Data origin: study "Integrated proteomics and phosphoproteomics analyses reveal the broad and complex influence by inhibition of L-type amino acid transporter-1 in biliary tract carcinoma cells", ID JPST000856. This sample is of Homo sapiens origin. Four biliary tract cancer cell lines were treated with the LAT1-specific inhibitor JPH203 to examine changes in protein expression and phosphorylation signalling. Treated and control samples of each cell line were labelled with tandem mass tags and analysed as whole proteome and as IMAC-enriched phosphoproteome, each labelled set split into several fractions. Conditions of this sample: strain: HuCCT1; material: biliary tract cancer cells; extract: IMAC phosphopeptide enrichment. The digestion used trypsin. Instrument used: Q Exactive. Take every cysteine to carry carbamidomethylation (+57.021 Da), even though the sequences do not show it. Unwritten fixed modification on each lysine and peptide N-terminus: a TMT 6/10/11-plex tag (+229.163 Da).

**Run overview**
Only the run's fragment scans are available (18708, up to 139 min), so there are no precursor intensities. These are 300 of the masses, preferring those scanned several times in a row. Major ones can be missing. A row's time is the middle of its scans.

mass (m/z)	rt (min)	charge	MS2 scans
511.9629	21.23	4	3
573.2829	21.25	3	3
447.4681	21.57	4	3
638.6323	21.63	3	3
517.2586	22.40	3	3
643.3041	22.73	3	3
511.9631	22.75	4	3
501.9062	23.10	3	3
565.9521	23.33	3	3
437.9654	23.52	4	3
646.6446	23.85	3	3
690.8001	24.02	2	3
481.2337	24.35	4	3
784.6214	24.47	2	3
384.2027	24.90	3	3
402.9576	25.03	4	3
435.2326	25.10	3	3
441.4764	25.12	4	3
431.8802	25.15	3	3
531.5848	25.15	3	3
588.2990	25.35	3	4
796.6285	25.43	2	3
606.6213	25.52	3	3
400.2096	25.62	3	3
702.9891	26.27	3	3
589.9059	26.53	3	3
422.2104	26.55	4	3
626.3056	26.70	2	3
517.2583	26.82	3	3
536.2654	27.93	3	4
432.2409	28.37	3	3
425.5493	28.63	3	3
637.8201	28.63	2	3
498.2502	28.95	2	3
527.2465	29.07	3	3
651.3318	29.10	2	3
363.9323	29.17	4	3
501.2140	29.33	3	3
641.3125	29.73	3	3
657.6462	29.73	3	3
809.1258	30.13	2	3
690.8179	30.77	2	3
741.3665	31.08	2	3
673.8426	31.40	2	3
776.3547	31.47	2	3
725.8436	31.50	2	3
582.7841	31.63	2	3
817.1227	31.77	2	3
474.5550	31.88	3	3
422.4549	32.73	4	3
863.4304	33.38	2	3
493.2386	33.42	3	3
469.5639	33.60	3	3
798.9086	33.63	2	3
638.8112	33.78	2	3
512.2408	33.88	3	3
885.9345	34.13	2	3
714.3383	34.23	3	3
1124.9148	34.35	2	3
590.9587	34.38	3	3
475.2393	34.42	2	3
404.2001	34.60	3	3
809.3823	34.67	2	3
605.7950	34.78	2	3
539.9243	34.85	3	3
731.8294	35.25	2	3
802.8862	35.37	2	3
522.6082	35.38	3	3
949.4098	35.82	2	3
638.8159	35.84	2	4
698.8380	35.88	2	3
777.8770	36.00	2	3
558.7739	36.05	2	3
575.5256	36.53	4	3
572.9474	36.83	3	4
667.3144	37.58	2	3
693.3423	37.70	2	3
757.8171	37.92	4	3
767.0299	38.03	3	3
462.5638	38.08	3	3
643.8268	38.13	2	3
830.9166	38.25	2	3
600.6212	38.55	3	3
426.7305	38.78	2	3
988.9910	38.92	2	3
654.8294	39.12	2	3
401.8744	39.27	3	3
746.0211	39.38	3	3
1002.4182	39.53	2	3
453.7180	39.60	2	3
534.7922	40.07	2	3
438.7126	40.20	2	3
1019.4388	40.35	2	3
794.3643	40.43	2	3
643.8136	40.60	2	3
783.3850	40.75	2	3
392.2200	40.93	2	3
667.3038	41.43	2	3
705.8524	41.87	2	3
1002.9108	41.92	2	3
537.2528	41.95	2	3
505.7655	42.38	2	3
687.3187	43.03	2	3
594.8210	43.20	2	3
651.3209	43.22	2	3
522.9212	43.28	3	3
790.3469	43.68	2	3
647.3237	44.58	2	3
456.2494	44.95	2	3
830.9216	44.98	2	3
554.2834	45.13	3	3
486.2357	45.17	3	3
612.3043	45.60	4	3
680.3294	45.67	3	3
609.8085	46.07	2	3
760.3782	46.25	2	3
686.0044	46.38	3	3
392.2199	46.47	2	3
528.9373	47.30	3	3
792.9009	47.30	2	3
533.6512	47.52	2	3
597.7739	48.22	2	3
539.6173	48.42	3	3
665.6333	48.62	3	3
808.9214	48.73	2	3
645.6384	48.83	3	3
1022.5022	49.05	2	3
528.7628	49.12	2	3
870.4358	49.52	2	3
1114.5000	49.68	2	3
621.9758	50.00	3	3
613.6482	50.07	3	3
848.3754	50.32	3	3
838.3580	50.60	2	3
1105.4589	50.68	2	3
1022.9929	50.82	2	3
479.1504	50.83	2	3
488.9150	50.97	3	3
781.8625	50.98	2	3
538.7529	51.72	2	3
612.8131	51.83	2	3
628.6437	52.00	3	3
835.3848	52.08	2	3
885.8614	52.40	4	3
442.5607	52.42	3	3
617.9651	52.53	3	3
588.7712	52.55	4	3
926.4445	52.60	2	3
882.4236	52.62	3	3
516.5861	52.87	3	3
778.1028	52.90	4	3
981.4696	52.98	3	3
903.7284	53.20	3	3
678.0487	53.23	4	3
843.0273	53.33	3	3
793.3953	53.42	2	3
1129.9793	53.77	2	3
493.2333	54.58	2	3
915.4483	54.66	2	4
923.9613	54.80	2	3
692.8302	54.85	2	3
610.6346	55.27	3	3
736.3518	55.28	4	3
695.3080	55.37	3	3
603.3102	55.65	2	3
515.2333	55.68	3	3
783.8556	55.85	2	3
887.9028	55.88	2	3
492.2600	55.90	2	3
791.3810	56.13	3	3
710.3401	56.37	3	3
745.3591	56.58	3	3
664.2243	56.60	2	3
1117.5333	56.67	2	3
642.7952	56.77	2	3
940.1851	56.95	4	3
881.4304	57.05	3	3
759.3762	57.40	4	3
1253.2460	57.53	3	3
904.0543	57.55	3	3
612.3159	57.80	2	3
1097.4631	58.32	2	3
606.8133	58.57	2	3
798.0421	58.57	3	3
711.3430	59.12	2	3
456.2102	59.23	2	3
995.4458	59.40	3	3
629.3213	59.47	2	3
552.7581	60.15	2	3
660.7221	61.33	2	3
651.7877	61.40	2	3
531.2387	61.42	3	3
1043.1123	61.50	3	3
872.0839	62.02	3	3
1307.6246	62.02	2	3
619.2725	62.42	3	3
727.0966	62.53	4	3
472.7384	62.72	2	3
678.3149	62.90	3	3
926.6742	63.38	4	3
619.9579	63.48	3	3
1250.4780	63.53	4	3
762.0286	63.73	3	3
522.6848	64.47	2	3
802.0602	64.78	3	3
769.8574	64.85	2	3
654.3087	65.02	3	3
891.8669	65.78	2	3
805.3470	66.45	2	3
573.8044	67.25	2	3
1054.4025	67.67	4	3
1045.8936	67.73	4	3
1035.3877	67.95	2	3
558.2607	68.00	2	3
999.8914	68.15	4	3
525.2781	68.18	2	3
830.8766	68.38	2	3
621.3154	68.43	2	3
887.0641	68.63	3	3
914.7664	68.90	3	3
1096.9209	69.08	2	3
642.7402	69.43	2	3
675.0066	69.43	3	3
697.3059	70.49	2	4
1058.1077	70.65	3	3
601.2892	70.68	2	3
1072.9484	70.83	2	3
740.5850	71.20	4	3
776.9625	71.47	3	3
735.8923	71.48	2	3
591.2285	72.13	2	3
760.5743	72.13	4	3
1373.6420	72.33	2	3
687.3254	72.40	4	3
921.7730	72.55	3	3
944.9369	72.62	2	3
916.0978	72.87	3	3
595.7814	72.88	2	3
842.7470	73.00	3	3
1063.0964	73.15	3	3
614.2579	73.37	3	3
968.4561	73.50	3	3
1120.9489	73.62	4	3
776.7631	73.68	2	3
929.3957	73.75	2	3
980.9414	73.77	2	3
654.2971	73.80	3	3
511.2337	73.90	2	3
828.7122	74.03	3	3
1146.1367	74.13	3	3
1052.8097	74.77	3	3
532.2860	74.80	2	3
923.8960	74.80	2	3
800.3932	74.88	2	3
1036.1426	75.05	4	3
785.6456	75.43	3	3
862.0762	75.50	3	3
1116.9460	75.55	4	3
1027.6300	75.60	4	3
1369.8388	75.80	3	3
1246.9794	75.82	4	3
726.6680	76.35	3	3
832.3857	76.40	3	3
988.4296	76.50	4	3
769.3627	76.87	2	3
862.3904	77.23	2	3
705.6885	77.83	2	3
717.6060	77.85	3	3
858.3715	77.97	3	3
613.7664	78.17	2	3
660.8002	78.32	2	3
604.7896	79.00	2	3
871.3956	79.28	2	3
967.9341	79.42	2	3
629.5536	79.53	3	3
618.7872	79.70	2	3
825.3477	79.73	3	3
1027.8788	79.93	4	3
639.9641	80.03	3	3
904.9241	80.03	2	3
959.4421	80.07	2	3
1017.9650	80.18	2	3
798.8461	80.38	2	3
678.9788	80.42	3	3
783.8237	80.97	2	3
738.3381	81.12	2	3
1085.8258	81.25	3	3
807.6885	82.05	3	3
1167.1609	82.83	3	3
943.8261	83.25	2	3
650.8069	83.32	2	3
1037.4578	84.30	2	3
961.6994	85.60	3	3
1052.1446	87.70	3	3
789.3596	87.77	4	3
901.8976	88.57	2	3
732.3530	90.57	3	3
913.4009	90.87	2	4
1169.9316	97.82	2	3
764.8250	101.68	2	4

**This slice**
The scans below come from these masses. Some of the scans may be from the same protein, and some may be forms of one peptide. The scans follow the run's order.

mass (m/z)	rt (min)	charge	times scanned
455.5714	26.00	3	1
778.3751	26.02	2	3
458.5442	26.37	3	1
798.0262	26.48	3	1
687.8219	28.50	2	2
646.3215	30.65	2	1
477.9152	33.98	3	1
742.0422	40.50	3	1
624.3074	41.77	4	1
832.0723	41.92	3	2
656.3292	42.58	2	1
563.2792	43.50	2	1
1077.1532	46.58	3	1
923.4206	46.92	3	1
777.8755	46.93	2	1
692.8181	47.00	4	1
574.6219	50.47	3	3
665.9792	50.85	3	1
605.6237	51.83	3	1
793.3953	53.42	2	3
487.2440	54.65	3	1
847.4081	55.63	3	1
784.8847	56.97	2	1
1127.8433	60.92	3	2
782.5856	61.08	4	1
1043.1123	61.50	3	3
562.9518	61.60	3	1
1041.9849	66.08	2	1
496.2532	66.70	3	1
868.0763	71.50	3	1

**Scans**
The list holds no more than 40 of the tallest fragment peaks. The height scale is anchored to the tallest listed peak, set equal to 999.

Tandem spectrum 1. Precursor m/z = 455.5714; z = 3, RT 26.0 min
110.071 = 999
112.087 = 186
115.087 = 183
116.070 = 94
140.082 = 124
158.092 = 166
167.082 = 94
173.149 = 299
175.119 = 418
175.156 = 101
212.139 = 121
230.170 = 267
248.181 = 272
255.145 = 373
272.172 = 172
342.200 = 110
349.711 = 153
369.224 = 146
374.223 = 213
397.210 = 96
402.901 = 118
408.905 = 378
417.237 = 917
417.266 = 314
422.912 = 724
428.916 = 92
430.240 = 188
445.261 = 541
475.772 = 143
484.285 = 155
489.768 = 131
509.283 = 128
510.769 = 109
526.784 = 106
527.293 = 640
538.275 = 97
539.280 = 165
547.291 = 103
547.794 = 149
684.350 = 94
Interpretation: S(+79.97)RERPSAPR (prob. 99%)
From: NF-kappa-B-activating protein (NKAP, Q8N5F7)
Identified fragments: y1 +R = 175.119 | y2 +P = 272.172 | y4 +SA = 430.240 | y5 +P = 527.293 | y6++ +R = 342.200 | y1-NH3 = 158.092 | y2-NH3 = 255.145 | y5-H2O = 509.283 | y8-H2O++ = 475.772 | parent-H3PO4+++ = 422.912 | imm R-NH3 = 112.087 | tag ion = 230.170

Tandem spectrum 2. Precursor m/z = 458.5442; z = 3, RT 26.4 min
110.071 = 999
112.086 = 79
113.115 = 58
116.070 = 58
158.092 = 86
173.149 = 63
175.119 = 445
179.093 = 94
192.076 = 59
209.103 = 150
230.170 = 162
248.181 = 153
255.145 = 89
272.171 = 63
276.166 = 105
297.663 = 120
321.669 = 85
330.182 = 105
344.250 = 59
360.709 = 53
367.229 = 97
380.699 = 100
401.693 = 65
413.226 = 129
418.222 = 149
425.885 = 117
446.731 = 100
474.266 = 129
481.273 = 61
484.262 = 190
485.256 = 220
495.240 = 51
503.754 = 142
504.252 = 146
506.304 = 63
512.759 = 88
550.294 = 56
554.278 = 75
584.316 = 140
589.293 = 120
Interpretation: HNS(+79.97)HDALDR (prob. 99%)
From: Sciellin (SCEL, O95171)
Identified fragments: y1 +R = 175.119 | y4 +ALD = 474.266 | y5 +D = 589.293 | b1 +H = 367.229 | b2 +N = 481.273 | y1-NH3 = 158.092 | b3-H3PO4 = 550.294 | b5-H3PO4++ = 401.693 | parent-H3PO4+++ = 425.885 | imm H = 110.071 | imm R-NH3 = 112.086 | tag ion = 230.170

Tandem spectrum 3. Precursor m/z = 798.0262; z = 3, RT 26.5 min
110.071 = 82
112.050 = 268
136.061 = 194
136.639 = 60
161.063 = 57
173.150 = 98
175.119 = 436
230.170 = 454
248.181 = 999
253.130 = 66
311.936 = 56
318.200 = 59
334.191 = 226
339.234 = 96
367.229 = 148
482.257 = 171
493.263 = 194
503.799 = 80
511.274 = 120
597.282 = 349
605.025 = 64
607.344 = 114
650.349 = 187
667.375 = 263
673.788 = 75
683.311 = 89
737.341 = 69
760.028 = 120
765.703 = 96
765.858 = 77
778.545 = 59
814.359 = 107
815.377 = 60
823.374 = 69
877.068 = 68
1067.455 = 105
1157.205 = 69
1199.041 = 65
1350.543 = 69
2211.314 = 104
Interpretation: no confident match

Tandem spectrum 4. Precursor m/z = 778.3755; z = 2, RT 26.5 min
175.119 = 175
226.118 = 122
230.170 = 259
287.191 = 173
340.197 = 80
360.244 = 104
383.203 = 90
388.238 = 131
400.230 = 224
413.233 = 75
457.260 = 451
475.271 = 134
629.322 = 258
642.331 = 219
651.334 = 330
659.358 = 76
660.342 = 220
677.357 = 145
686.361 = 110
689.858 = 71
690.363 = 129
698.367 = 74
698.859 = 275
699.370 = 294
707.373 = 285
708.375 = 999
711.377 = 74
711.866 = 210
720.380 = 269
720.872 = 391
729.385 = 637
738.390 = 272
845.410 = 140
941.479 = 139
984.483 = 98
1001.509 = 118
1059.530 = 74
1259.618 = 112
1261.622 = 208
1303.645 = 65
Interpretation: GTS(+79.97)PSSSSRPQR (prob. 40%); or GTSPSS(+79.97)SSRPQR (prob. 15%); or GTSPSSS(+79.97)SRPQR (prob. 15%); or GTSPSSSS(+79.97)RPQR (prob. 15%)
From: Nuclear pore complex protein Nup93 (NUP93, Q8N1F7)
Identified fragments, assuming the first: y1 +R = 175.119 | y3 +PQ = 400.230 | y9 = 1001.509 | b1 +G = 287.191 | b2 +T = 388.238 | y3-NH3 = 383.203 | y9-NH3 = 984.483 | b3-H3PO4 = 457.260 | b11-H3PO4++ = 642.331 | a2 = 360.244 | parent-H3PO4++ = 729.385 | tag ion = 230.170

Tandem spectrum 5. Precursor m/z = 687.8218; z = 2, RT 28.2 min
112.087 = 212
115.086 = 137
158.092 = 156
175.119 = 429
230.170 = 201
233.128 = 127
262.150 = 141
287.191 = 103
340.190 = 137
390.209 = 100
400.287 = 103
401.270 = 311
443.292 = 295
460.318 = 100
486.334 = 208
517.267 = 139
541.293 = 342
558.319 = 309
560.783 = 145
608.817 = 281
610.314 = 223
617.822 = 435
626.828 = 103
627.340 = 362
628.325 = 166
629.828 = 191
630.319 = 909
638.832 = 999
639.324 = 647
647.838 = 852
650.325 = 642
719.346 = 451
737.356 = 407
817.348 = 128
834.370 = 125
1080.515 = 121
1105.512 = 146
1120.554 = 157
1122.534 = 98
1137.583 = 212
Interpretation: GRDS(+79.97)PYQSR (prob. 99%)
From: Serine/arginine-rich splicing factor 9 (SRSF9, Q13242)
Identified fragments: y1 +R = 175.119 | y2 +S = 262.150 | y3 +Q = 390.209 | y5 +PY = 650.325 | b1 +G = 287.191 | b2 +R = 443.292 | b3 +D = 558.319 | y1-NH3 = 158.092 | y6-H3PO4 = 719.346 | y7-H3PO4 = 834.370 | b3-NH3 = 541.293 | b4-H3PO4 = 627.340 | parent-H3PO4++ = 638.832 | imm R-NH3 = 112.087 | tag ion = 230.170

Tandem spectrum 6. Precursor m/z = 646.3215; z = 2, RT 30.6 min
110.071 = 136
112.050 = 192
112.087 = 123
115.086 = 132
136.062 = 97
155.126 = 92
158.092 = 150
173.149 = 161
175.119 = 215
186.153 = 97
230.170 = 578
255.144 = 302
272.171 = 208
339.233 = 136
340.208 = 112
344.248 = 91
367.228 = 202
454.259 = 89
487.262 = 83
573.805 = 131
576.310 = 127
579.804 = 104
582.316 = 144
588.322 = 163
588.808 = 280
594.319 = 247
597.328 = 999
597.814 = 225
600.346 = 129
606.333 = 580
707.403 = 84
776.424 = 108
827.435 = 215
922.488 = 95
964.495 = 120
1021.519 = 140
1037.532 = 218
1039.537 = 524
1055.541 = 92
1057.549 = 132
Interpretation: HSGT(+79.97)ISQPR (prob. 95%)
From: Bridge-like lipid transfer protein family member 2 (BLTP2, Q14667)
Identified fragments: y1 +R = 175.119 | y2 +P = 272.171 | y4 +SQ = 487.262 | y5 +I = 600.346 | b1 +H = 367.228 | b2 +S = 454.259 | y1-NH3 = 158.092 | y2-NH3 = 255.144 | y8-H3PO4 = 827.435 | b4-H3PO4 = 594.319 | b5-H3PO4 = 707.403 | b7-H3PO4 = 922.488 | a1 = 339.233 | parent-H3PO4++ = 597.328 | imm H = 110.071 | imm R-NH3 = 112.087 | tag ion = 230.170

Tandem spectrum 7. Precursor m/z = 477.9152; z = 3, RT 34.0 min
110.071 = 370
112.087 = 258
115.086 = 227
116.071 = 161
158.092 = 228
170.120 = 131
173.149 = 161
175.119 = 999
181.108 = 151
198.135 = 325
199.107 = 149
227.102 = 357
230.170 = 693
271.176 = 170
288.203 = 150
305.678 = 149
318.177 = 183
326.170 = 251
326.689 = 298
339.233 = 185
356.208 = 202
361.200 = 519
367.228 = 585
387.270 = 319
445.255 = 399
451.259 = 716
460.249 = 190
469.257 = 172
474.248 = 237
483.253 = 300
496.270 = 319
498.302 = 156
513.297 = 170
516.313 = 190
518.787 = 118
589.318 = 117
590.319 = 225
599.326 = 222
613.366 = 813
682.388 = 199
Interpretation: HERS(+79.97)PEVLR (prob. 99%)
From: Envoplakin (EVPL, Q92817)
Identified fragments: y1 +R = 175.119 | y2 +L = 288.203 | y3 +V = 387.270 | y4 +E = 516.313 | y5 +P = 613.366 | b1 +H = 367.228 | b2 +E = 496.270 | b3++ +R = 326.689 | y1-NH3 = 158.092 | y2-NH3 = 271.176 | y4-H2O = 498.302 | y6-H3PO4 = 682.388 | b3-NH3++ = 318.177 | b4-H3PO4++ = 361.200 | b6-H3PO4++ = 474.248 | a1 = 339.233 | parent-H3PO4+++ = 445.255 | internal PE-CO = 199.107 | internal PE = 227.102 | internal PEV = 326.170 | imm H = 110.071 | imm R-NH3 = 112.087 | tag ion = 230.170

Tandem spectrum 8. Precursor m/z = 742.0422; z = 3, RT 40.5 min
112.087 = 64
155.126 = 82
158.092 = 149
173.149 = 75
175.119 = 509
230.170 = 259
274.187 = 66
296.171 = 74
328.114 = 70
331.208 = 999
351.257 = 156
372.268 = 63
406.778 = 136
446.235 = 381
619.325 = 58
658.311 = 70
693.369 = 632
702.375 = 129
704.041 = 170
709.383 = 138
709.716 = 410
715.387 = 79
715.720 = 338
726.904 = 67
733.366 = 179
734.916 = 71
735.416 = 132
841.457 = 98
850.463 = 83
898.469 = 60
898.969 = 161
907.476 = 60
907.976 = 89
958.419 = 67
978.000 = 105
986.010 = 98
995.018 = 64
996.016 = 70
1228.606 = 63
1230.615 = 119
Interpretation: KRS(+79.97)VQEGENPDDGVR (prob. 99%)
From: RNA-binding protein 34 (RBM34, P42696)
Identified fragments: y1 +R = 175.119 | y2 +V = 274.187 | y3 +G = 331.208 | y4 +D = 446.235 | y6 +PD = 658.311 | y9 +GEN = 958.419 | b2++ +KR = 372.268 | y1-NH3 = 158.092 | b3-H3PO4++ = 406.778 | b9-H3PO4++ = 734.916 | b12-H3PO4++ = 898.469 | parent-H3PO4+++ = 709.383 | internal PDD = 328.114 | imm R-NH3 = 112.087 | tag ion = 230.170

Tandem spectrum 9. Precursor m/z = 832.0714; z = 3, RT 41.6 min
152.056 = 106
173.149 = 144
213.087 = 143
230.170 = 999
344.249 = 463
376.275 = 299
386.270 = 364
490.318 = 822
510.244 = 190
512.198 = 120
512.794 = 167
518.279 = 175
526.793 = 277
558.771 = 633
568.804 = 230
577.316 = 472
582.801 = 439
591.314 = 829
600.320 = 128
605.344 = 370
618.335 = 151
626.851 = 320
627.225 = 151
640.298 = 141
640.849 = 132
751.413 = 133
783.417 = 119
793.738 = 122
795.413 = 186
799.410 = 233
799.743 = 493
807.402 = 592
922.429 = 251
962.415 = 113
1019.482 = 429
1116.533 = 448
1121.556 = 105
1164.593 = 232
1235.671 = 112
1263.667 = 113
Interpretation: RPSRS(+79.97)QEEVPPDSDDNK (prob. 60%); or RPS(+79.97)RSQEEVPPDSDDNK (prob. 40%)
From: Inverted formin-2 (INF2, Q27J81)
Identified fragments, assuming the first: y1 +K = 376.275 | y2 +N = 490.318 | y3 +D = 605.344 | y5 +SD = 807.402 | y6 +D = 922.429 | y7 +P = 1019.482 | y7++ = 510.244 | y8 +P = 1116.533 | y8++ = 558.771 | b1 +R = 386.270 | b8++ = 640.298 | b7-H3PO4++ = 526.793 | b8-H3PO4++ = 591.314 | b9-H3PO4++ = 640.849 | b12-H3PO4++ = 795.413 | parent-H3PO4+++ = 799.410 | internal PD = 213.087 | internal PPDSD = 512.198 | internal PPDSDD = 627.225 | tag ion = 230.170 | parent-H3PO4+++ isotope = 799.743

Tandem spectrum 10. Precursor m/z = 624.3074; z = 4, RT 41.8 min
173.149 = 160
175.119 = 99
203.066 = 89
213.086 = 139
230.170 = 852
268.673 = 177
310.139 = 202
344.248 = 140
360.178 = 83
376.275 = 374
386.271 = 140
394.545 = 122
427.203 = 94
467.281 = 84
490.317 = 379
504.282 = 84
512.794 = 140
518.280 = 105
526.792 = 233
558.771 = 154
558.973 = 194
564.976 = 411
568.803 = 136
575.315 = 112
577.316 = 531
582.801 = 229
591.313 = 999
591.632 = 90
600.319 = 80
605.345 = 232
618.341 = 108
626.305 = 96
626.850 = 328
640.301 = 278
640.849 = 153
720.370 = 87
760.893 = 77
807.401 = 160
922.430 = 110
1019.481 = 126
Interpretation: RPSRS(+79.97)QEEVPPDSDDNK (prob. 50%); or RPS(+79.97)RSQEEVPPDSDDNK (prob. 50%)
From: Inverted formin-2 (INF2, Q27J81)
Identified fragments, assuming the first: y1 +K = 376.275 | y2 +N = 490.317 | y3 +D = 605.345 | y4 +D = 720.370 | y5 +S = 807.401 | y6 +D = 922.430 | y7 +P = 1019.481 | y8++ +P = 558.771 | b1 +R = 386.271 | b8++ = 640.301 | b8+++ = 427.203 | b7-H3PO4++ = 526.792 | b8-H3PO4++ = 591.313 | b9-H3PO4++ = 640.849 | internal DS = 203.066 | internal PD = 213.086 | internal PPD = 310.139 | tag ion = 230.170

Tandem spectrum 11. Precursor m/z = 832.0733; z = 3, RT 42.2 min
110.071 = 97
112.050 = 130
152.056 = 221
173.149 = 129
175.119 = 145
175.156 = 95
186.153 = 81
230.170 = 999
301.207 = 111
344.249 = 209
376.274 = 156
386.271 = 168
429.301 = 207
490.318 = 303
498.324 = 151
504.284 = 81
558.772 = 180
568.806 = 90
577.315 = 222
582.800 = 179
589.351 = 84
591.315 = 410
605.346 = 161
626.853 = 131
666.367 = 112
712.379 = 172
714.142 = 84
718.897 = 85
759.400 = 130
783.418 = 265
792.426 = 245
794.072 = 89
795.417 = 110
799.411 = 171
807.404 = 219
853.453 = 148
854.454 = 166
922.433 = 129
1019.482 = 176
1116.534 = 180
Interpretation: RPSRS(+79.97)QEEVPPDSDDNK (prob. 55%); or RPS(+79.97)RSQEEVPPDSDDNK (prob. 45%)
From: Inverted formin-2 (INF2, Q27J81)
Identified fragments, assuming the first: y1 +K = 376.274 | y2 +N = 490.318 | y3 +D = 605.346 | y5 +SD = 807.404 | y6 +D = 922.433 | y7 +P = 1019.482 | y8 +P = 1116.534 | y8++ = 558.772 | b1 +R = 386.271 | b8-H3PO4++ = 591.315 | b12-H3PO4++ = 795.417 | parent-H3PO4+++ = 799.411 | tag ion = 230.170

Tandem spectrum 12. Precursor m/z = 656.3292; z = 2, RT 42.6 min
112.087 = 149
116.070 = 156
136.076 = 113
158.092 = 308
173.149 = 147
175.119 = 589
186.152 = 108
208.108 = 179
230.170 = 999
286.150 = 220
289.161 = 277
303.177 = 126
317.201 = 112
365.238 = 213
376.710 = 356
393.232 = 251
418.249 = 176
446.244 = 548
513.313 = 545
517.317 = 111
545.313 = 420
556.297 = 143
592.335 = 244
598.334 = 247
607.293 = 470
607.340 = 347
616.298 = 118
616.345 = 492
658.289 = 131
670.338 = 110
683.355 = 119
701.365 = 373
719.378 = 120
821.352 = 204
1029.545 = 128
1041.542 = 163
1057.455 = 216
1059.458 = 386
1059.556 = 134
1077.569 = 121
Interpretation: SEVSS(+79.97)PIQR (prob. 90%); or SEVS(+79.97)SPIQR (prob. 5%)
From: Pleckstrin homology domain-containing family A member 5 (PLEKHA5, Q9HAU0)
Identified fragments, assuming the first: y1 +R = 175.119 | y2 +Q = 303.177 | y4 +PI = 513.313 | b1 +S = 317.201 | b2 +E = 446.244 | b3 +V = 545.313 | y1-NH3 = 158.092 | y2-NH3 = 286.150 | b5-H3PO4 = 701.365 | a2 = 418.249 | a3 = 517.317 | parent-H3PO4++ = 607.340 | imm R-NH3 = 112.087 | tag ion = 230.170

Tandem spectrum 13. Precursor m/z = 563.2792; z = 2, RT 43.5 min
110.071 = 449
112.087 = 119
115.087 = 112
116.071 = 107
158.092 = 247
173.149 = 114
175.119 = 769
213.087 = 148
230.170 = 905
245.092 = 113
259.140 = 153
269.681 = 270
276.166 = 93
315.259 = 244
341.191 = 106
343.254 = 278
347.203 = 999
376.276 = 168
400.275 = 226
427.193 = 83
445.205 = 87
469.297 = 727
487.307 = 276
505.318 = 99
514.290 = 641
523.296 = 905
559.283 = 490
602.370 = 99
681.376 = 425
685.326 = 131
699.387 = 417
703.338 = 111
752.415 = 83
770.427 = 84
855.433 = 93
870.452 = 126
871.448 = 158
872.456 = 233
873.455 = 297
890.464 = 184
Interpretation: LGS(+79.97)PDATR (prob. 99%)
From: Regulator of G-protein signaling 14 (RGS14, O43566)
Identified fragments: y1 +R = 175.119 | y2 +T = 276.166 | y3 +A = 347.203 | y5 +PD = 559.283 | b1 +L = 343.254 | b2 +G = 400.275 | y1-NH3 = 158.092 | y2-NH3 = 259.140 | y4-NH3 = 445.205 | y7-H3PO4 = 685.326 | b3-H3PO4 = 469.297 | b5-H3PO4 = 681.376 | b6-H3PO4 = 752.415 | a1 = 315.259 | parent-H3PO4++ = 514.290 | internal PD = 213.087 | imm R-NH3 = 112.087 | tag ion = 230.170

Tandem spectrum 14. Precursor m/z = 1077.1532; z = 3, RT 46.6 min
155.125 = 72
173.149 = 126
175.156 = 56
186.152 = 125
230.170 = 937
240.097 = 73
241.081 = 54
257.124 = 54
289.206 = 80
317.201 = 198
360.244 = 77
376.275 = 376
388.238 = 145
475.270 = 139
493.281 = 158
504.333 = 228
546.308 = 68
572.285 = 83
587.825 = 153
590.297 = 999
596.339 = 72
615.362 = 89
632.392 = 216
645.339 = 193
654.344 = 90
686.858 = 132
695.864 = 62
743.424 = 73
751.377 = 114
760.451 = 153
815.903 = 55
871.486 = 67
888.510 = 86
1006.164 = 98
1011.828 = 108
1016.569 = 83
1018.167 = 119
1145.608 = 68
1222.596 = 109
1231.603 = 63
Interpretation: SASN(+0.98)GS(+79.97)KTDT(+79.97)EEEEEQQQQQK (prob. 90%)
From: Transcription factor 20 (TCF20, Q9UGU0)
Identified fragments: y1 +K = 376.275 | y2 +Q = 504.333 | y3 +Q = 632.392 | y4 +Q = 760.451 | y5 +Q = 888.510 | y6 +Q = 1016.569 | y7 +E = 1145.608 | b1 +S = 317.201 | b2 +A = 388.238 | b3 +S = 475.270 | b4 +N(+0.98) = 590.297 | y3-NH3 = 615.362 | y4-NH3 = 743.424 | y5-NH3 = 871.486 | b4-H2O = 572.285 | b8-H3PO4++ = 587.825 | b9-H3PO4++ = 645.339 | a1 = 289.206 | a2 = 360.244 | internal QQ = 257.124 | tag ion = 230.170

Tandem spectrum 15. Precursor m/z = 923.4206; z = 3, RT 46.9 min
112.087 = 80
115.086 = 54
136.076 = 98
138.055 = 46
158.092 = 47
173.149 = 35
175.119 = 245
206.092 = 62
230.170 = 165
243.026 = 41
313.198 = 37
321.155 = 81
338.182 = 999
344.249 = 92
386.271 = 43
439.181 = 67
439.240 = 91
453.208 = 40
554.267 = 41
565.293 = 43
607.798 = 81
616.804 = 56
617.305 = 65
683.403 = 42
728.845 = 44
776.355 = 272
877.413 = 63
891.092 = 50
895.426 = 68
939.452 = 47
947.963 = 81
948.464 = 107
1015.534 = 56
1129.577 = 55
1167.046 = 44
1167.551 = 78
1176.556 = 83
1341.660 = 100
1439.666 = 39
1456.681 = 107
Interpretation: RSVQEGENPDDGVRGS(+79.97)PPEDYR (prob. 90%)
From: RNA-binding protein 34 (RBM34, P42696)
Identified fragments: y1 +R = 175.119 | y2 +Y = 338.182 | y3 +D = 453.208 | y6 +PPE = 776.355 | b1 +R = 386.271 | b7 = 1015.534 | b8 +N = 1129.577 | b8++ = 565.293 | b10 +PD = 1341.660 | b11 +D = 1456.681 | b11++ = 728.845 | y1-NH3 = 158.092 | y2-NH3 = 321.155 | y11-H3PO4++ = 607.798 | b4-NH3 = 683.403 | b11-NH3 = 1439.666 | b16-H3PO4++ = 947.963 | b20-H3PO4++ = 1167.046 | internal GVR = 313.198 | internal PPED = 439.181 | imm R-NH3 = 112.087 | imm Y = 136.076 | tag ion = 230.170 | b16-H3PO4++ isotope = 948.464 | b20-H3PO4++ isotope = 1167.551

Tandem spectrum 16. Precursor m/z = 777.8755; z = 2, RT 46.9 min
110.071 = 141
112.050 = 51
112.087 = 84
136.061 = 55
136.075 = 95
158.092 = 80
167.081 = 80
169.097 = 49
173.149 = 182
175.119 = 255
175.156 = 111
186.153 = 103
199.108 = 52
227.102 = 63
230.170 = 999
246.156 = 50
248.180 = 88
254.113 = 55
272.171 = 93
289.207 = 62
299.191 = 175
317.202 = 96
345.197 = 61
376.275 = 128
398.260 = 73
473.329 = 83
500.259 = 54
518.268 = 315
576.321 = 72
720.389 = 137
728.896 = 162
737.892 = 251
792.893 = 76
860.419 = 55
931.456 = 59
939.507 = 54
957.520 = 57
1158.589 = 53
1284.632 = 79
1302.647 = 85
Interpretation: S(+79.97)VQANLDQSQR (prob. 99%)
From: Inverted formin-2 (INF2, Q27J81)
Identified fragments: y1 +R = 175.119 | y4 +QSQ = 518.268 | y7 +NLD = 860.419 | y8 +A = 931.456 | y10 +VQ = 1158.589 | y1-NH3 = 158.092 | y4-H2O = 500.259 | b2-H3PO4 = 398.260 | b7-H3PO4 = 939.507 | parent-H3PO4++ = 728.896 | imm R-NH3 = 112.087 | tag ion = 230.170

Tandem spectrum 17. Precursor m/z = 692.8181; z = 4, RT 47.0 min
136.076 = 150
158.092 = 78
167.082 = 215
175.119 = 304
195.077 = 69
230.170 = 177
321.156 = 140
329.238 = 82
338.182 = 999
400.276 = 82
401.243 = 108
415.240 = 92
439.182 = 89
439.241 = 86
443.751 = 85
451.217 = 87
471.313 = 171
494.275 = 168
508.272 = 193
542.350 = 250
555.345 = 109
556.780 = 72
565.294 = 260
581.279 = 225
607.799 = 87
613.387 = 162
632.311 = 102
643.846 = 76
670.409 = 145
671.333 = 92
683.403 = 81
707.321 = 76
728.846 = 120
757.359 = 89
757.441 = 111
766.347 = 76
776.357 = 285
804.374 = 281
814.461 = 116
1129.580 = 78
The same neutral mass as scan 15, at another charge and at about the same time. Recurring here: that scan's b8, b8++, b11++, y1, y2 and y6.
Interpretation: RSVQEGENPDDGVRGS(+79.97)PPEDYR (prob. 90%)
From: RNA-binding protein 34 (RBM34, P42696)
Identified fragments: y1 +R = 175.119 | y2 +Y = 338.182 | y6 = 776.357 | b5++ = 415.240 | b6++ +G = 443.751 | b7++ +E = 508.272 | b8 +N = 1129.580 | b8++ = 565.294 | b10++ +PD = 671.333 | b11++ +D = 728.846 | b12++ +G = 757.359 | y1-NH3 = 158.092 | y2-NH3 = 321.156 | y11-H3PO4++ = 607.799 | b3-NH3 = 555.345 | b4-NH3 = 683.403 | b8-NH3++ = 556.780 | internal PPED = 439.182 | imm Y = 136.076 | tag ion = 230.170

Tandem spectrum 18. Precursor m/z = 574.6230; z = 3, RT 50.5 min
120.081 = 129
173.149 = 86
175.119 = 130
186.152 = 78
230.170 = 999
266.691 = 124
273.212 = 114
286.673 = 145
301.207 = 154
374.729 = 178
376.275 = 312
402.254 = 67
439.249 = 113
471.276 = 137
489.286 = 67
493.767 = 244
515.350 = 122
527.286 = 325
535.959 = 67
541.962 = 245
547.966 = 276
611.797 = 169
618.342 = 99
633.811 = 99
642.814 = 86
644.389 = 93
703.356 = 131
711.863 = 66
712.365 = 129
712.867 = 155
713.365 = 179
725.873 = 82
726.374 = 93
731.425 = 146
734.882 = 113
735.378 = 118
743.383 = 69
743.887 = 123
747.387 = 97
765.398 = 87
Interpretation: ATS(+79.97)FEESERK (prob. 85%); or ATSFEES(+79.97)ERK (prob. 15%)
From: Rho GTPase-activating protein 29 (ARHGAP29, Q52LW3)
Identified fragments, assuming the first: y1 +K = 376.275 | y2++ +R = 266.691 | y4++ +SE = 374.729 | y5++ +E = 439.249 | b1 +A = 301.207 | b2 +T = 402.254 | y2-NH3 = 515.350 | y3-NH3 = 644.389 | y4-NH3 = 731.425 | b3-H3PO4 = 471.276 | b4-H3PO4 = 618.342 | b5-H3PO4 = 747.387 | a1 = 273.212 | parent-H3PO4+++ = 541.962 | imm F = 120.081 | tag ion = 230.170

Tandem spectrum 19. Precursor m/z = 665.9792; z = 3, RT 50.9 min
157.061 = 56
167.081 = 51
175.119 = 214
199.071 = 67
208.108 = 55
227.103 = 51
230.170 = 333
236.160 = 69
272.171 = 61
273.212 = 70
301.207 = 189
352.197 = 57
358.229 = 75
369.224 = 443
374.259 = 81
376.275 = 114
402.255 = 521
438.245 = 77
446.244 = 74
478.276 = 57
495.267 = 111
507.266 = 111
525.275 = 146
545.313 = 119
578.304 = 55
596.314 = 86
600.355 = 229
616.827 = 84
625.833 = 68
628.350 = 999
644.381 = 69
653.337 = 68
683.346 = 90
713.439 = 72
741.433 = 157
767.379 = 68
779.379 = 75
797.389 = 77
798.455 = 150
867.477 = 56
Interpretation: ATPELGSSENSASS(+79.97)PPR (prob. 95%)
From: Fanconi anemia group J protein (BRIP1, Q9BX63)
Identified fragments: y1 +R = 175.119 | y2 +P = 272.171 | y3 +P = 369.224 | b1 +A = 301.207 | b2 +T = 402.255 | b4 +PE = 628.350 | b5 +L = 741.433 | b6 +G = 798.455 | y3-NH3 = 352.197 | y4-H3PO4 = 438.245 | y5-H3PO4 = 525.275 | y6-H3PO4 = 596.314 | y7-H3PO4 = 683.346 | y8-H3PO4 = 797.389 | b7-H2O = 867.477 | a1 = 273.212 | a2 = 374.259 | a4 = 600.355 | a5 = 713.439 | internal PE = 227.103 | tag ion = 230.170

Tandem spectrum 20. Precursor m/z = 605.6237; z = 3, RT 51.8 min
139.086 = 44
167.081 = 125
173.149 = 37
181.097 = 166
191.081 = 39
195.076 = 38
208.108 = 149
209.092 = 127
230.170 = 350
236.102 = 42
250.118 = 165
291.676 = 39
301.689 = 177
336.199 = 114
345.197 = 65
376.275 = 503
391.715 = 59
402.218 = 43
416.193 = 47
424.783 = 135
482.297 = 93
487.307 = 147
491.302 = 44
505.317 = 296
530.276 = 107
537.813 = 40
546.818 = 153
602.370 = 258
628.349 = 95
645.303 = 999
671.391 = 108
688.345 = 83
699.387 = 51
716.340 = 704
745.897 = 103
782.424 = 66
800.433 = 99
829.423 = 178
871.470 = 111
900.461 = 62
Interpretation: not identified

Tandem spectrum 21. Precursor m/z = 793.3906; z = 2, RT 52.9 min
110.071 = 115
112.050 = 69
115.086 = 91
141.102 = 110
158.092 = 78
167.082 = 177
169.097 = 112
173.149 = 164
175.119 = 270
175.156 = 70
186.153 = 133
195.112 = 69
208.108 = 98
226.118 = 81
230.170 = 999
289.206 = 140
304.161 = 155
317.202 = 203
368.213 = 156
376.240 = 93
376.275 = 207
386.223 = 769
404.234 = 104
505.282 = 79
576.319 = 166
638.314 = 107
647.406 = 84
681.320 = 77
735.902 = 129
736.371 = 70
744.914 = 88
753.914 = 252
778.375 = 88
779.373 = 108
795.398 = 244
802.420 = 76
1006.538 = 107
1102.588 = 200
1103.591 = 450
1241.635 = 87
Interpretation: SS(+79.97)PPLPPPAEER (prob. 90%)
From: Protein capicua homolog (CIC, Q96RK0)
Identified fragments: y1 +R = 175.119 | y2 +E = 304.161 | y7 = 795.398 | y10 +PPL = 1102.588 | b1 +S = 317.202 | y1-NH3 = 158.092 | y6-NH3 = 681.320 | y7-NH3 = 778.375 | b2-H3PO4 = 386.223 | a1 = 289.206 | tag ion = 230.170

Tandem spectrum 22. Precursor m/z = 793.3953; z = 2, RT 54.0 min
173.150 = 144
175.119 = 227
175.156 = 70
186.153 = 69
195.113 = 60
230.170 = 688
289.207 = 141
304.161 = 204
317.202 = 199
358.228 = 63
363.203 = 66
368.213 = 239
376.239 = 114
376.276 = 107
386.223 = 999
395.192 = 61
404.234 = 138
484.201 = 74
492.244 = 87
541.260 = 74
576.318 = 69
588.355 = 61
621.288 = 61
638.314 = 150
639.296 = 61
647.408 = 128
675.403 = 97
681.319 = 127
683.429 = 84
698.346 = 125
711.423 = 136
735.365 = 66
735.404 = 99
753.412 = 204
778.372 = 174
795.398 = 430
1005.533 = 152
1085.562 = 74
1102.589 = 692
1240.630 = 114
Same precursor as scan 21. The peaks in common include that scan's b1, y1, y2, y7 and y10.
Interpretation: SS(+79.97)PPLPPPAEER (prob. 99%)
From: Protein capicua homolog (CIC, Q96RK0)
Identified fragments: y1 +R = 175.119 | y2 +E = 304.161 | y6 = 698.346 | y7 +P = 795.398 | y9 +PL = 1005.533 | y10 +P = 1102.589 | b1 +S = 317.202 | b2 +S(+79.97) = 484.201 | y6-NH3 = 681.319 | y7-NH3 = 778.372 | y10-NH3 = 1085.562 | b2-H3PO4 = 386.223 | a1 = 289.207 | internal PP = 195.113 | internal PPPA = 363.203 | internal PPAE = 395.192 | internal PPPAE = 492.244 | internal PPPAEE = 621.288 | tag ion = 230.170

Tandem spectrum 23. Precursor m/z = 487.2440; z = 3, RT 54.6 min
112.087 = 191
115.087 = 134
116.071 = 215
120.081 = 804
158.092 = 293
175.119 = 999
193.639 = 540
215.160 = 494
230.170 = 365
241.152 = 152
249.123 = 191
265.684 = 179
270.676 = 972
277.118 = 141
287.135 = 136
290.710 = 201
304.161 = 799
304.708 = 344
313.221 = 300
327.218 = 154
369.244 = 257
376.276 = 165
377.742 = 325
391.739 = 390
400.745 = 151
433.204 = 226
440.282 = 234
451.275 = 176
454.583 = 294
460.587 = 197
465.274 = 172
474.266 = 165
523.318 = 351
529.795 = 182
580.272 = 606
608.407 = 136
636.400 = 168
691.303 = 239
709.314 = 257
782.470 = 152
Interpretation: RAT(+79.97)LEFEER (prob. 99%)
From: Protein phosphatase Slingshot homolog 2 (SSH2, Q76I76)
Identified fragments: y1 +R = 175.119 | y2 +E = 304.161 | y3 +E = 433.204 | y4 +F = 580.272 | y5 +E = 709.314 | b1++ +R = 193.639 | y1-NH3 = 158.092 | y2-NH3 = 287.135 | y5-H2O = 691.303 | b2-NH3 = 440.282 | b3-H3PO4++ = 270.676 | b4-H3PO4++ = 327.218 | b5-H3PO4 = 782.470 | b5-H3PO4++ = 391.739 | b6-H3PO4++ = 465.274 | b7-H3PO4++ = 529.795 | parent-H3PO4+++ = 454.583 | internal EF-CO = 249.123 | internal EF = 277.118 | imm R-NH3 = 112.087 | imm F = 120.081 | tag ion = 230.170

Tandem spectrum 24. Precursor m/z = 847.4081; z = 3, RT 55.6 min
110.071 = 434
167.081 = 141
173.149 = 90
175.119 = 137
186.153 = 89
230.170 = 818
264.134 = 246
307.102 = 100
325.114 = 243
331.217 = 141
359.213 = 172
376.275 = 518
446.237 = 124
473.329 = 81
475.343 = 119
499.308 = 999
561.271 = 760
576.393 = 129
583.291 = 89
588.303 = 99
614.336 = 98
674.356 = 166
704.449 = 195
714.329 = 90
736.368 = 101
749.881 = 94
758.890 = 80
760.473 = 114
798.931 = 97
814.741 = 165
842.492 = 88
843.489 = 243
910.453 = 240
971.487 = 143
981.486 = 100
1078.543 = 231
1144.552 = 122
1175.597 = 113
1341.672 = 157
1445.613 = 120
Interpretation: ESDILS(+79.97)DEDDDHRQTVK (prob. 90%)
From: Rho guanine nucleotide exchange factor TIAM2 (TIAM2, Q8IVF5)
Identified fragments: y1 +K = 376.275 | y2 +V = 475.343 | y3 +T = 576.393 | y4 +Q = 704.449 | y6++ +HR = 499.308 | y8++ +DD = 614.336 | y10++ +ED = 736.368 | b1 +E = 359.213 | b3 +SD = 561.271 | b4 +I = 674.356 | b7-H3PO4 = 971.487 | b11-H3PO4 = 1445.613 | a1 = 331.217 | parent-H3PO4+++ = 814.741 | imm H = 110.071 | tag ion = 230.170

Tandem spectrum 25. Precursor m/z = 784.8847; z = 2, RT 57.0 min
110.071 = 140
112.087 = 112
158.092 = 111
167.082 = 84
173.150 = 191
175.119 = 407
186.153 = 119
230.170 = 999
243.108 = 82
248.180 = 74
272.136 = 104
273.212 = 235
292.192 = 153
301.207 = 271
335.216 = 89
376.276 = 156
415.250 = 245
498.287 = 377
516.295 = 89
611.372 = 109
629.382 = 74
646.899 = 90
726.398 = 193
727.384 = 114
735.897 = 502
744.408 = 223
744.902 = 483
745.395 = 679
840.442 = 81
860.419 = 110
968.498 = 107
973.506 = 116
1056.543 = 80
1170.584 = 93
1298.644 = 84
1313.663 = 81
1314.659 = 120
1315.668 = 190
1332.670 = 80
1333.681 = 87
Interpretation: ANT(+79.97)LDNQLTNR (prob. 99%)
From: Sciellin (SCEL, O95171)
Identified fragments: y1 +R = 175.119 | y6 = 745.395 | y7 +D = 860.419 | y8 +L = 973.506 | b1 +A = 301.207 | b2 +N = 415.250 | y1-NH3 = 158.092 | y2-NH3 = 272.136 | y6-H2O = 727.384 | y9-H3PO4 = 1056.543 | y10-H3PO4 = 1170.584 | b3-H3PO4 = 498.287 | b4-H3PO4 = 611.372 | b5-H3PO4 = 726.398 | b6-H3PO4 = 840.442 | b7-H3PO4 = 968.498 | a1 = 273.212 | parent-H3PO4++ = 735.897 | internal NQ = 243.108 | imm R-NH3 = 112.087 | tag ion = 230.170

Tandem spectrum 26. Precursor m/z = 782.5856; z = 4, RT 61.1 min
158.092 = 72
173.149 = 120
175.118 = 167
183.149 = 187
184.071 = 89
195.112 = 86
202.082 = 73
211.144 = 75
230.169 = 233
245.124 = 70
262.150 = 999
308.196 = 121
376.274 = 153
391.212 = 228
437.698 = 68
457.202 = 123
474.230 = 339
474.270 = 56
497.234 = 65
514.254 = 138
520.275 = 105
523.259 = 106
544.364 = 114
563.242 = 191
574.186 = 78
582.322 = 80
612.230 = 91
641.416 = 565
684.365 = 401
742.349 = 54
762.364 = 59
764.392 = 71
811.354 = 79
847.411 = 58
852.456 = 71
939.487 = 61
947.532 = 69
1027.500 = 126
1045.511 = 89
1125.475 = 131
Interpretation: S(+79.97)RS(+79.97)RS(+79.97)PT(+79.97)PPSSAGLGSNSAPPIPDSR (prob. 30%); or something else (prob. 70%)
From: Calcium homeostasis endoplasmic reticulum protein (CHERP, Q8IWX8), if the peptide is right
Identified fragments: y1 +R = 175.118 | y2 +S = 262.150 | y4 +PD = 474.230 | y6 +PI = 684.365 | y7++ +P = 391.212 | y8 +A = 852.456 | y9 +S = 939.487 | y1-NH3 = 158.092 | y2-NH3 = 245.124 | y4-NH3 = 457.202 | y7-NH3 = 764.392 | b7-H3PO4++ = 612.230 | internal PI-CO = 183.149 | internal SN-H2O = 184.071 | internal PP = 195.112 | internal SN = 202.082 | internal PI = 211.144 | internal PPI = 308.196 | internal PPSSAG = 497.234 | internal PPIPD = 520.275 | tag ion = 230.169

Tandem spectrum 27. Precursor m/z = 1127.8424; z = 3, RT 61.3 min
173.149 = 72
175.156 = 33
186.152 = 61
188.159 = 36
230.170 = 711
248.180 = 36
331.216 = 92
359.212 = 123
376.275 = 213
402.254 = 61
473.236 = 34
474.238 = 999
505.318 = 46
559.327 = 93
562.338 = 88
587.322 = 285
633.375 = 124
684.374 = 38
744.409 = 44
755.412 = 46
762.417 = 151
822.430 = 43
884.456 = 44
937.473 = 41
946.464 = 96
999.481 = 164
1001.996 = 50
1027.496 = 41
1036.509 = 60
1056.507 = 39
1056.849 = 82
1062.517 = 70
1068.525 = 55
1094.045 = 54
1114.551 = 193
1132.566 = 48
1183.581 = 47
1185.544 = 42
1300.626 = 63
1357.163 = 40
Interpretation: EDLPAEN(+0.98)GETKTEES(+79.97)PAS(+79.97)DEAGEK (prob. 90%)
From: Non-histone chromosomal protein HMG-14 (HMGN1, P05114)
Identified fragments: y1 +K = 376.275 | y2 +E = 505.318 | y3 +G = 562.338 | y4 +A = 633.375 | y5 +E = 762.417 | b1 +E = 359.212 | b2 +D = 474.238 | b3 +L = 587.322 | b4 +P = 684.374 | b5 +A = 755.412 | b6 +E = 884.456 | b7 +N(+0.98) = 999.481 | b8 +G = 1056.507 | b9 +E = 1185.544 | b11++ +TK = 822.430 | b13++ +TE = 937.473 | b14++ +E = 1001.996 | y5-H2O = 744.409 | y7-H3PO4 = 946.464 | y9-H3PO4 = 1114.551 | b15-H3PO4++ = 1036.509 | a1 = 331.216 | a3 = 559.327 | tag ion = 230.170

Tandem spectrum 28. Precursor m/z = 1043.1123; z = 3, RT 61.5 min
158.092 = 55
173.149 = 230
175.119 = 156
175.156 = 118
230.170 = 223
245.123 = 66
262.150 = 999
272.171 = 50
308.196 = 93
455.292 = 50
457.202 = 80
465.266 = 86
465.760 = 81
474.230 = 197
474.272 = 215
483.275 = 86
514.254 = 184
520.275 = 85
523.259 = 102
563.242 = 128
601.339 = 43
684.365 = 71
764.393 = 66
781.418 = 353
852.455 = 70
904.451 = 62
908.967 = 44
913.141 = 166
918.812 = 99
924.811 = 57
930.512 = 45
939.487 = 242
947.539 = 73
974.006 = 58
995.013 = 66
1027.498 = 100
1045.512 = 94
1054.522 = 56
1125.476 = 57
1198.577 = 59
Interpretation: unassigned

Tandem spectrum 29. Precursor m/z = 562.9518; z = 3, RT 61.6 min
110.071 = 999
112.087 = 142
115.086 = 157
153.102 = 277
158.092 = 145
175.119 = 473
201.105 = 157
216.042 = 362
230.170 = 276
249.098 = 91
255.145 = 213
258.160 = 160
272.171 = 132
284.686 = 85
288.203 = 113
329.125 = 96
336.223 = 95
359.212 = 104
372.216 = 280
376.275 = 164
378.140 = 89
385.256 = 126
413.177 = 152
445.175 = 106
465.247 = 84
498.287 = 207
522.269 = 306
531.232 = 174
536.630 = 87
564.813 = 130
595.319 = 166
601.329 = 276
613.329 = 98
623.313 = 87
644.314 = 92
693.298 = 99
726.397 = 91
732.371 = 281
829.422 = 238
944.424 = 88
Interpretation: ERLDGENIY(+79.97)IR (prob. 99%)
From: Protein 4.1 (EPB41, P11171)
Identified fragments: y1 +R = 175.119 | y2 +I = 288.203 | y3 +Y(+79.97) = 531.232 | y4 +I = 644.314 | y7 +GEN = 944.424 | b1 +E = 359.212 | b2++ +R = 258.160 | b4++ +LD = 372.216 | b6++ +GE = 465.247 | b7++ +N = 522.269 | y1-NH3 = 158.092 | b2-NH3 = 498.287 | b4-NH3 = 726.397 | imm R-NH3 = 112.087 | imm Y(ph) = 216.042 | tag ion = 230.170

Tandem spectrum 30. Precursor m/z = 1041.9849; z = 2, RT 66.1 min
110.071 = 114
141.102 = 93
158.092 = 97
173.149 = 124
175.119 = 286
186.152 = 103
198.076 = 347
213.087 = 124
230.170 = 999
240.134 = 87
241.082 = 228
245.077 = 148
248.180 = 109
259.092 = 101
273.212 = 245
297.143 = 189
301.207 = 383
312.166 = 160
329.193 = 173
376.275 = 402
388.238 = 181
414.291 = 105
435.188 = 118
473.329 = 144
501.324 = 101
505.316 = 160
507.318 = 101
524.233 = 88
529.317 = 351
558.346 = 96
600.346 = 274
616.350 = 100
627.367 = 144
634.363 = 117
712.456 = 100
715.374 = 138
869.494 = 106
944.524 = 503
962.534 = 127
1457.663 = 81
Interpretation: ALDSNS(+79.97)LENDDLSAPGR (prob. 95%)
From: Leucine-rich repeat flightless-interacting protein 1 (LRRFIP1, Q32MZ4)
Identified fragments: y1 +R = 175.119 | y3 +PG = 329.193 | y6 +LSA = 600.346 | y7 +D = 715.374 | b1 +A = 301.207 | b2 +L = 414.291 | b3 +D = 529.317 | b4 +S = 616.350 | y1-NH3 = 158.092 | y3-NH3 = 312.166 | a1 = 273.212 | a3 = 501.324 | tag ion = 230.170

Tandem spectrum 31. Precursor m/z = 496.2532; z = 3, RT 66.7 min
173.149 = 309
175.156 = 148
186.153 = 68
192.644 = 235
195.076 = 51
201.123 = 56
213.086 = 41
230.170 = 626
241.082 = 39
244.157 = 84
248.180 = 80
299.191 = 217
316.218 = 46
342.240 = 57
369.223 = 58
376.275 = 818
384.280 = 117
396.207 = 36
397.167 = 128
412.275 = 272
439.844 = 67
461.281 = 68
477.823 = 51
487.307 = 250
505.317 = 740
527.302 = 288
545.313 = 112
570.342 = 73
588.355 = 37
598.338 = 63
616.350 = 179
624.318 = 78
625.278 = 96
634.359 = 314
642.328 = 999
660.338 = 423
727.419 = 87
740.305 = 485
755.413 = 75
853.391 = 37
Interpretation: S(+79.97)IDDLEEK (prob. 99%)
From: Isoform 2 of Tropomyosin alpha-1 chain (TPM1, P09493-2) (or a close relative)
Identified fragments: y1 +K = 376.275 | y2 +E = 505.317 | y3 +E = 634.359 | b1 +S(+79.97) = 397.167 | b3 +ID = 625.278 | b4 +D = 740.305 | b5 +L = 853.391 | y2-H2O = 487.307 | y2-H2O++ = 244.157 | y3-H2O = 616.350 | b2-H3PO4 = 412.275 | b3-H3PO4 = 527.302 | b4-H3PO4 = 642.328 | b5-H3PO4 = 755.413 | tag ion = 230.170

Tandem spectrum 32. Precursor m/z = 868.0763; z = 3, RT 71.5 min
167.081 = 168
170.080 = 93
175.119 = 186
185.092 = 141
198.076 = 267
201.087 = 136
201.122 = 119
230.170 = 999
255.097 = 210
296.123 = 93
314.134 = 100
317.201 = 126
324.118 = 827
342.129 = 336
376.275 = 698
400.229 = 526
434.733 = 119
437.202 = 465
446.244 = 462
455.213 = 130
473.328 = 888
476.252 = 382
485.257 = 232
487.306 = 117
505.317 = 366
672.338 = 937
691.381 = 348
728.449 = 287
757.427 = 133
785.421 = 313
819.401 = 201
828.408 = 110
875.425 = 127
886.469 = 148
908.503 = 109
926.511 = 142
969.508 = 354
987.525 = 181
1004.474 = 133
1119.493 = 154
Interpretation: SEPELTTVAEVDES(+79.97)N(+0.98)GEEK (prob. 90%)
From: Pleckstrin homology domain-containing family A member 5 (PLEKHA5, Q9HAU0)
Identified fragments: y1 +K = 376.275 | y2 +E = 505.317 | y4 +GE = 691.381 | b1 +S = 317.201 | b2 +E = 446.244 | b4 +PE = 672.338 | b5 +L = 785.421 | b6 +T = 886.469 | b7 +T = 987.525 | y2-H2O = 487.306 | y6-H3PO4 = 875.425 | y7-H3PO4 = 1004.474 | y8-H3PO4 = 1119.493 | b7-H2O = 969.508 | a5 = 757.427 | tag ion = 230.170

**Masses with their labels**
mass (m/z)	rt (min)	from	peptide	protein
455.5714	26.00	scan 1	S(+79.97)RERPSAPR	NKAP
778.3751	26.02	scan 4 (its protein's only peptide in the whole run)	GTS(+79.97)PSSSSRPQR (site uncertain)	NUP93 (rests on one peptide)
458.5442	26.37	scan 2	HNS(+79.97)HDALDR	SCEL
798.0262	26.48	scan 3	unassigned	-
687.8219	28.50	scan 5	GRDS(+79.97)PYQSR	SRSF9
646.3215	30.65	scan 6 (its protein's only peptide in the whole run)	HSGT(+79.97)ISQPR	BLTP2 (rests on one peptide)
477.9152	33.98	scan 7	HERS(+79.97)PEVLR	EVPL
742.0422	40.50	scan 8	KRS(+79.97)VQEGENPDDGVR	RBM34
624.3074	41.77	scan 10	RPSRS(+79.97)QEEVPPDSDDNK (site uncertain)	INF2
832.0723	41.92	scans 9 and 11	RPSRS(+79.97)QEEVPPDSDDNK (site uncertain)	INF2
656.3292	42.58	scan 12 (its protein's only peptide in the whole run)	SEVSS(+79.97)PIQR (site uncertain)	PLEKHA5 (rests on one peptide)
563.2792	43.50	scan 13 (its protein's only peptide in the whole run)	LGS(+79.97)PDATR	RGS14 (rests on one peptide)
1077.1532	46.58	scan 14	SASN(+0.98)GS(+79.97)KTDT(+79.97)EEEEEQQQQQK	TCF20
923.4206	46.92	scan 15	RSVQEGENPDDGVRGS(+79.97)PPEDYR	RBM34
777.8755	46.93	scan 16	S(+79.97)VQANLDQSQR	INF2
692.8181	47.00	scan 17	RSVQEGENPDDGVRGS(+79.97)PPEDYR	RBM34
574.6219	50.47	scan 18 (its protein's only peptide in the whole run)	ATS(+79.97)FEESERK (site uncertain)	ARHGAP29 (rests on one peptide)
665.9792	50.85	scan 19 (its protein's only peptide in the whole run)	ATPELGSSENSASS(+79.97)PPR	BRIP1 (rests on one peptide)
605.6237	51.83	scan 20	unassigned	-
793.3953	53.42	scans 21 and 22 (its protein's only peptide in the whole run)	SS(+79.97)PPLPPPAEER	CIC (rests on one peptide)
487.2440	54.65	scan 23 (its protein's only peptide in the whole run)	RAT(+79.97)LEFEER	SSH2 (rests on one peptide)
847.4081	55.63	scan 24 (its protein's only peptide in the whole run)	ESDILS(+79.97)DEDDDHRQTVK	TIAM2 (rests on one peptide)
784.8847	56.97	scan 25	ANT(+79.97)LDNQLTNR	SCEL
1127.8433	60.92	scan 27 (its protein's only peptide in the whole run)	EDLPAEN(+0.98)GETKTEES(+79.97)PAS(+79.97)DEAGEK	HMGN1 (rests on one peptide)
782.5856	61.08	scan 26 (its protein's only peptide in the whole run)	S(+79.97)RS(+79.97)RS(+79.97)PT(+79.97)PPSSAGLGSNSAPPIPDSR (only a guess)	CHERP, if the peptide is right (rests on one peptide)
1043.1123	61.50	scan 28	unassigned	-
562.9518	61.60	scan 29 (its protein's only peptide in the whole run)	ERLDGENIY(+79.97)IR	EPB41 (rests on one peptide)
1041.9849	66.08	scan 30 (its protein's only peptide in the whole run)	ALDSNS(+79.97)LENDDLSAPGR	LRRFIP1 (rests on one peptide)
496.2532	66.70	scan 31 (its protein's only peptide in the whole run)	S(+79.97)IDDLEEK	TPM1 (or a close relative) (rests on one peptide)
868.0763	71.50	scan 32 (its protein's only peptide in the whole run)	SEPELTTVAEVDES(+79.97)N(+0.98)GEEK	PLEKHA5 (rests on one peptide)

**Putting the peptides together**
- Scans 2 and 25: 2 peptides of Sciellin (SCEL, O95171). These scans cover residues 66-74 and 110-120 of its 688 residues.
- Scans 8, 15 and 17: 2 peptides of RNA-binding protein 34 (RBM34, P42696). These scans cover residues 12-34 of its 430 residues.
- Scans 9, 10, 11 and 16: 2 peptides of Inverted formin-2 (INF2, Q27J81). These scans cover residues 359-369 and 1225-1241 of its 1249 residues.
- Scans 12 and 32: 2 peptides of Pleckstrin homology domain-containing family A member 5 (PLEKHA5, Q9HAU0). These scans cover residues 564-572 and 809-827 of its 1116 residues.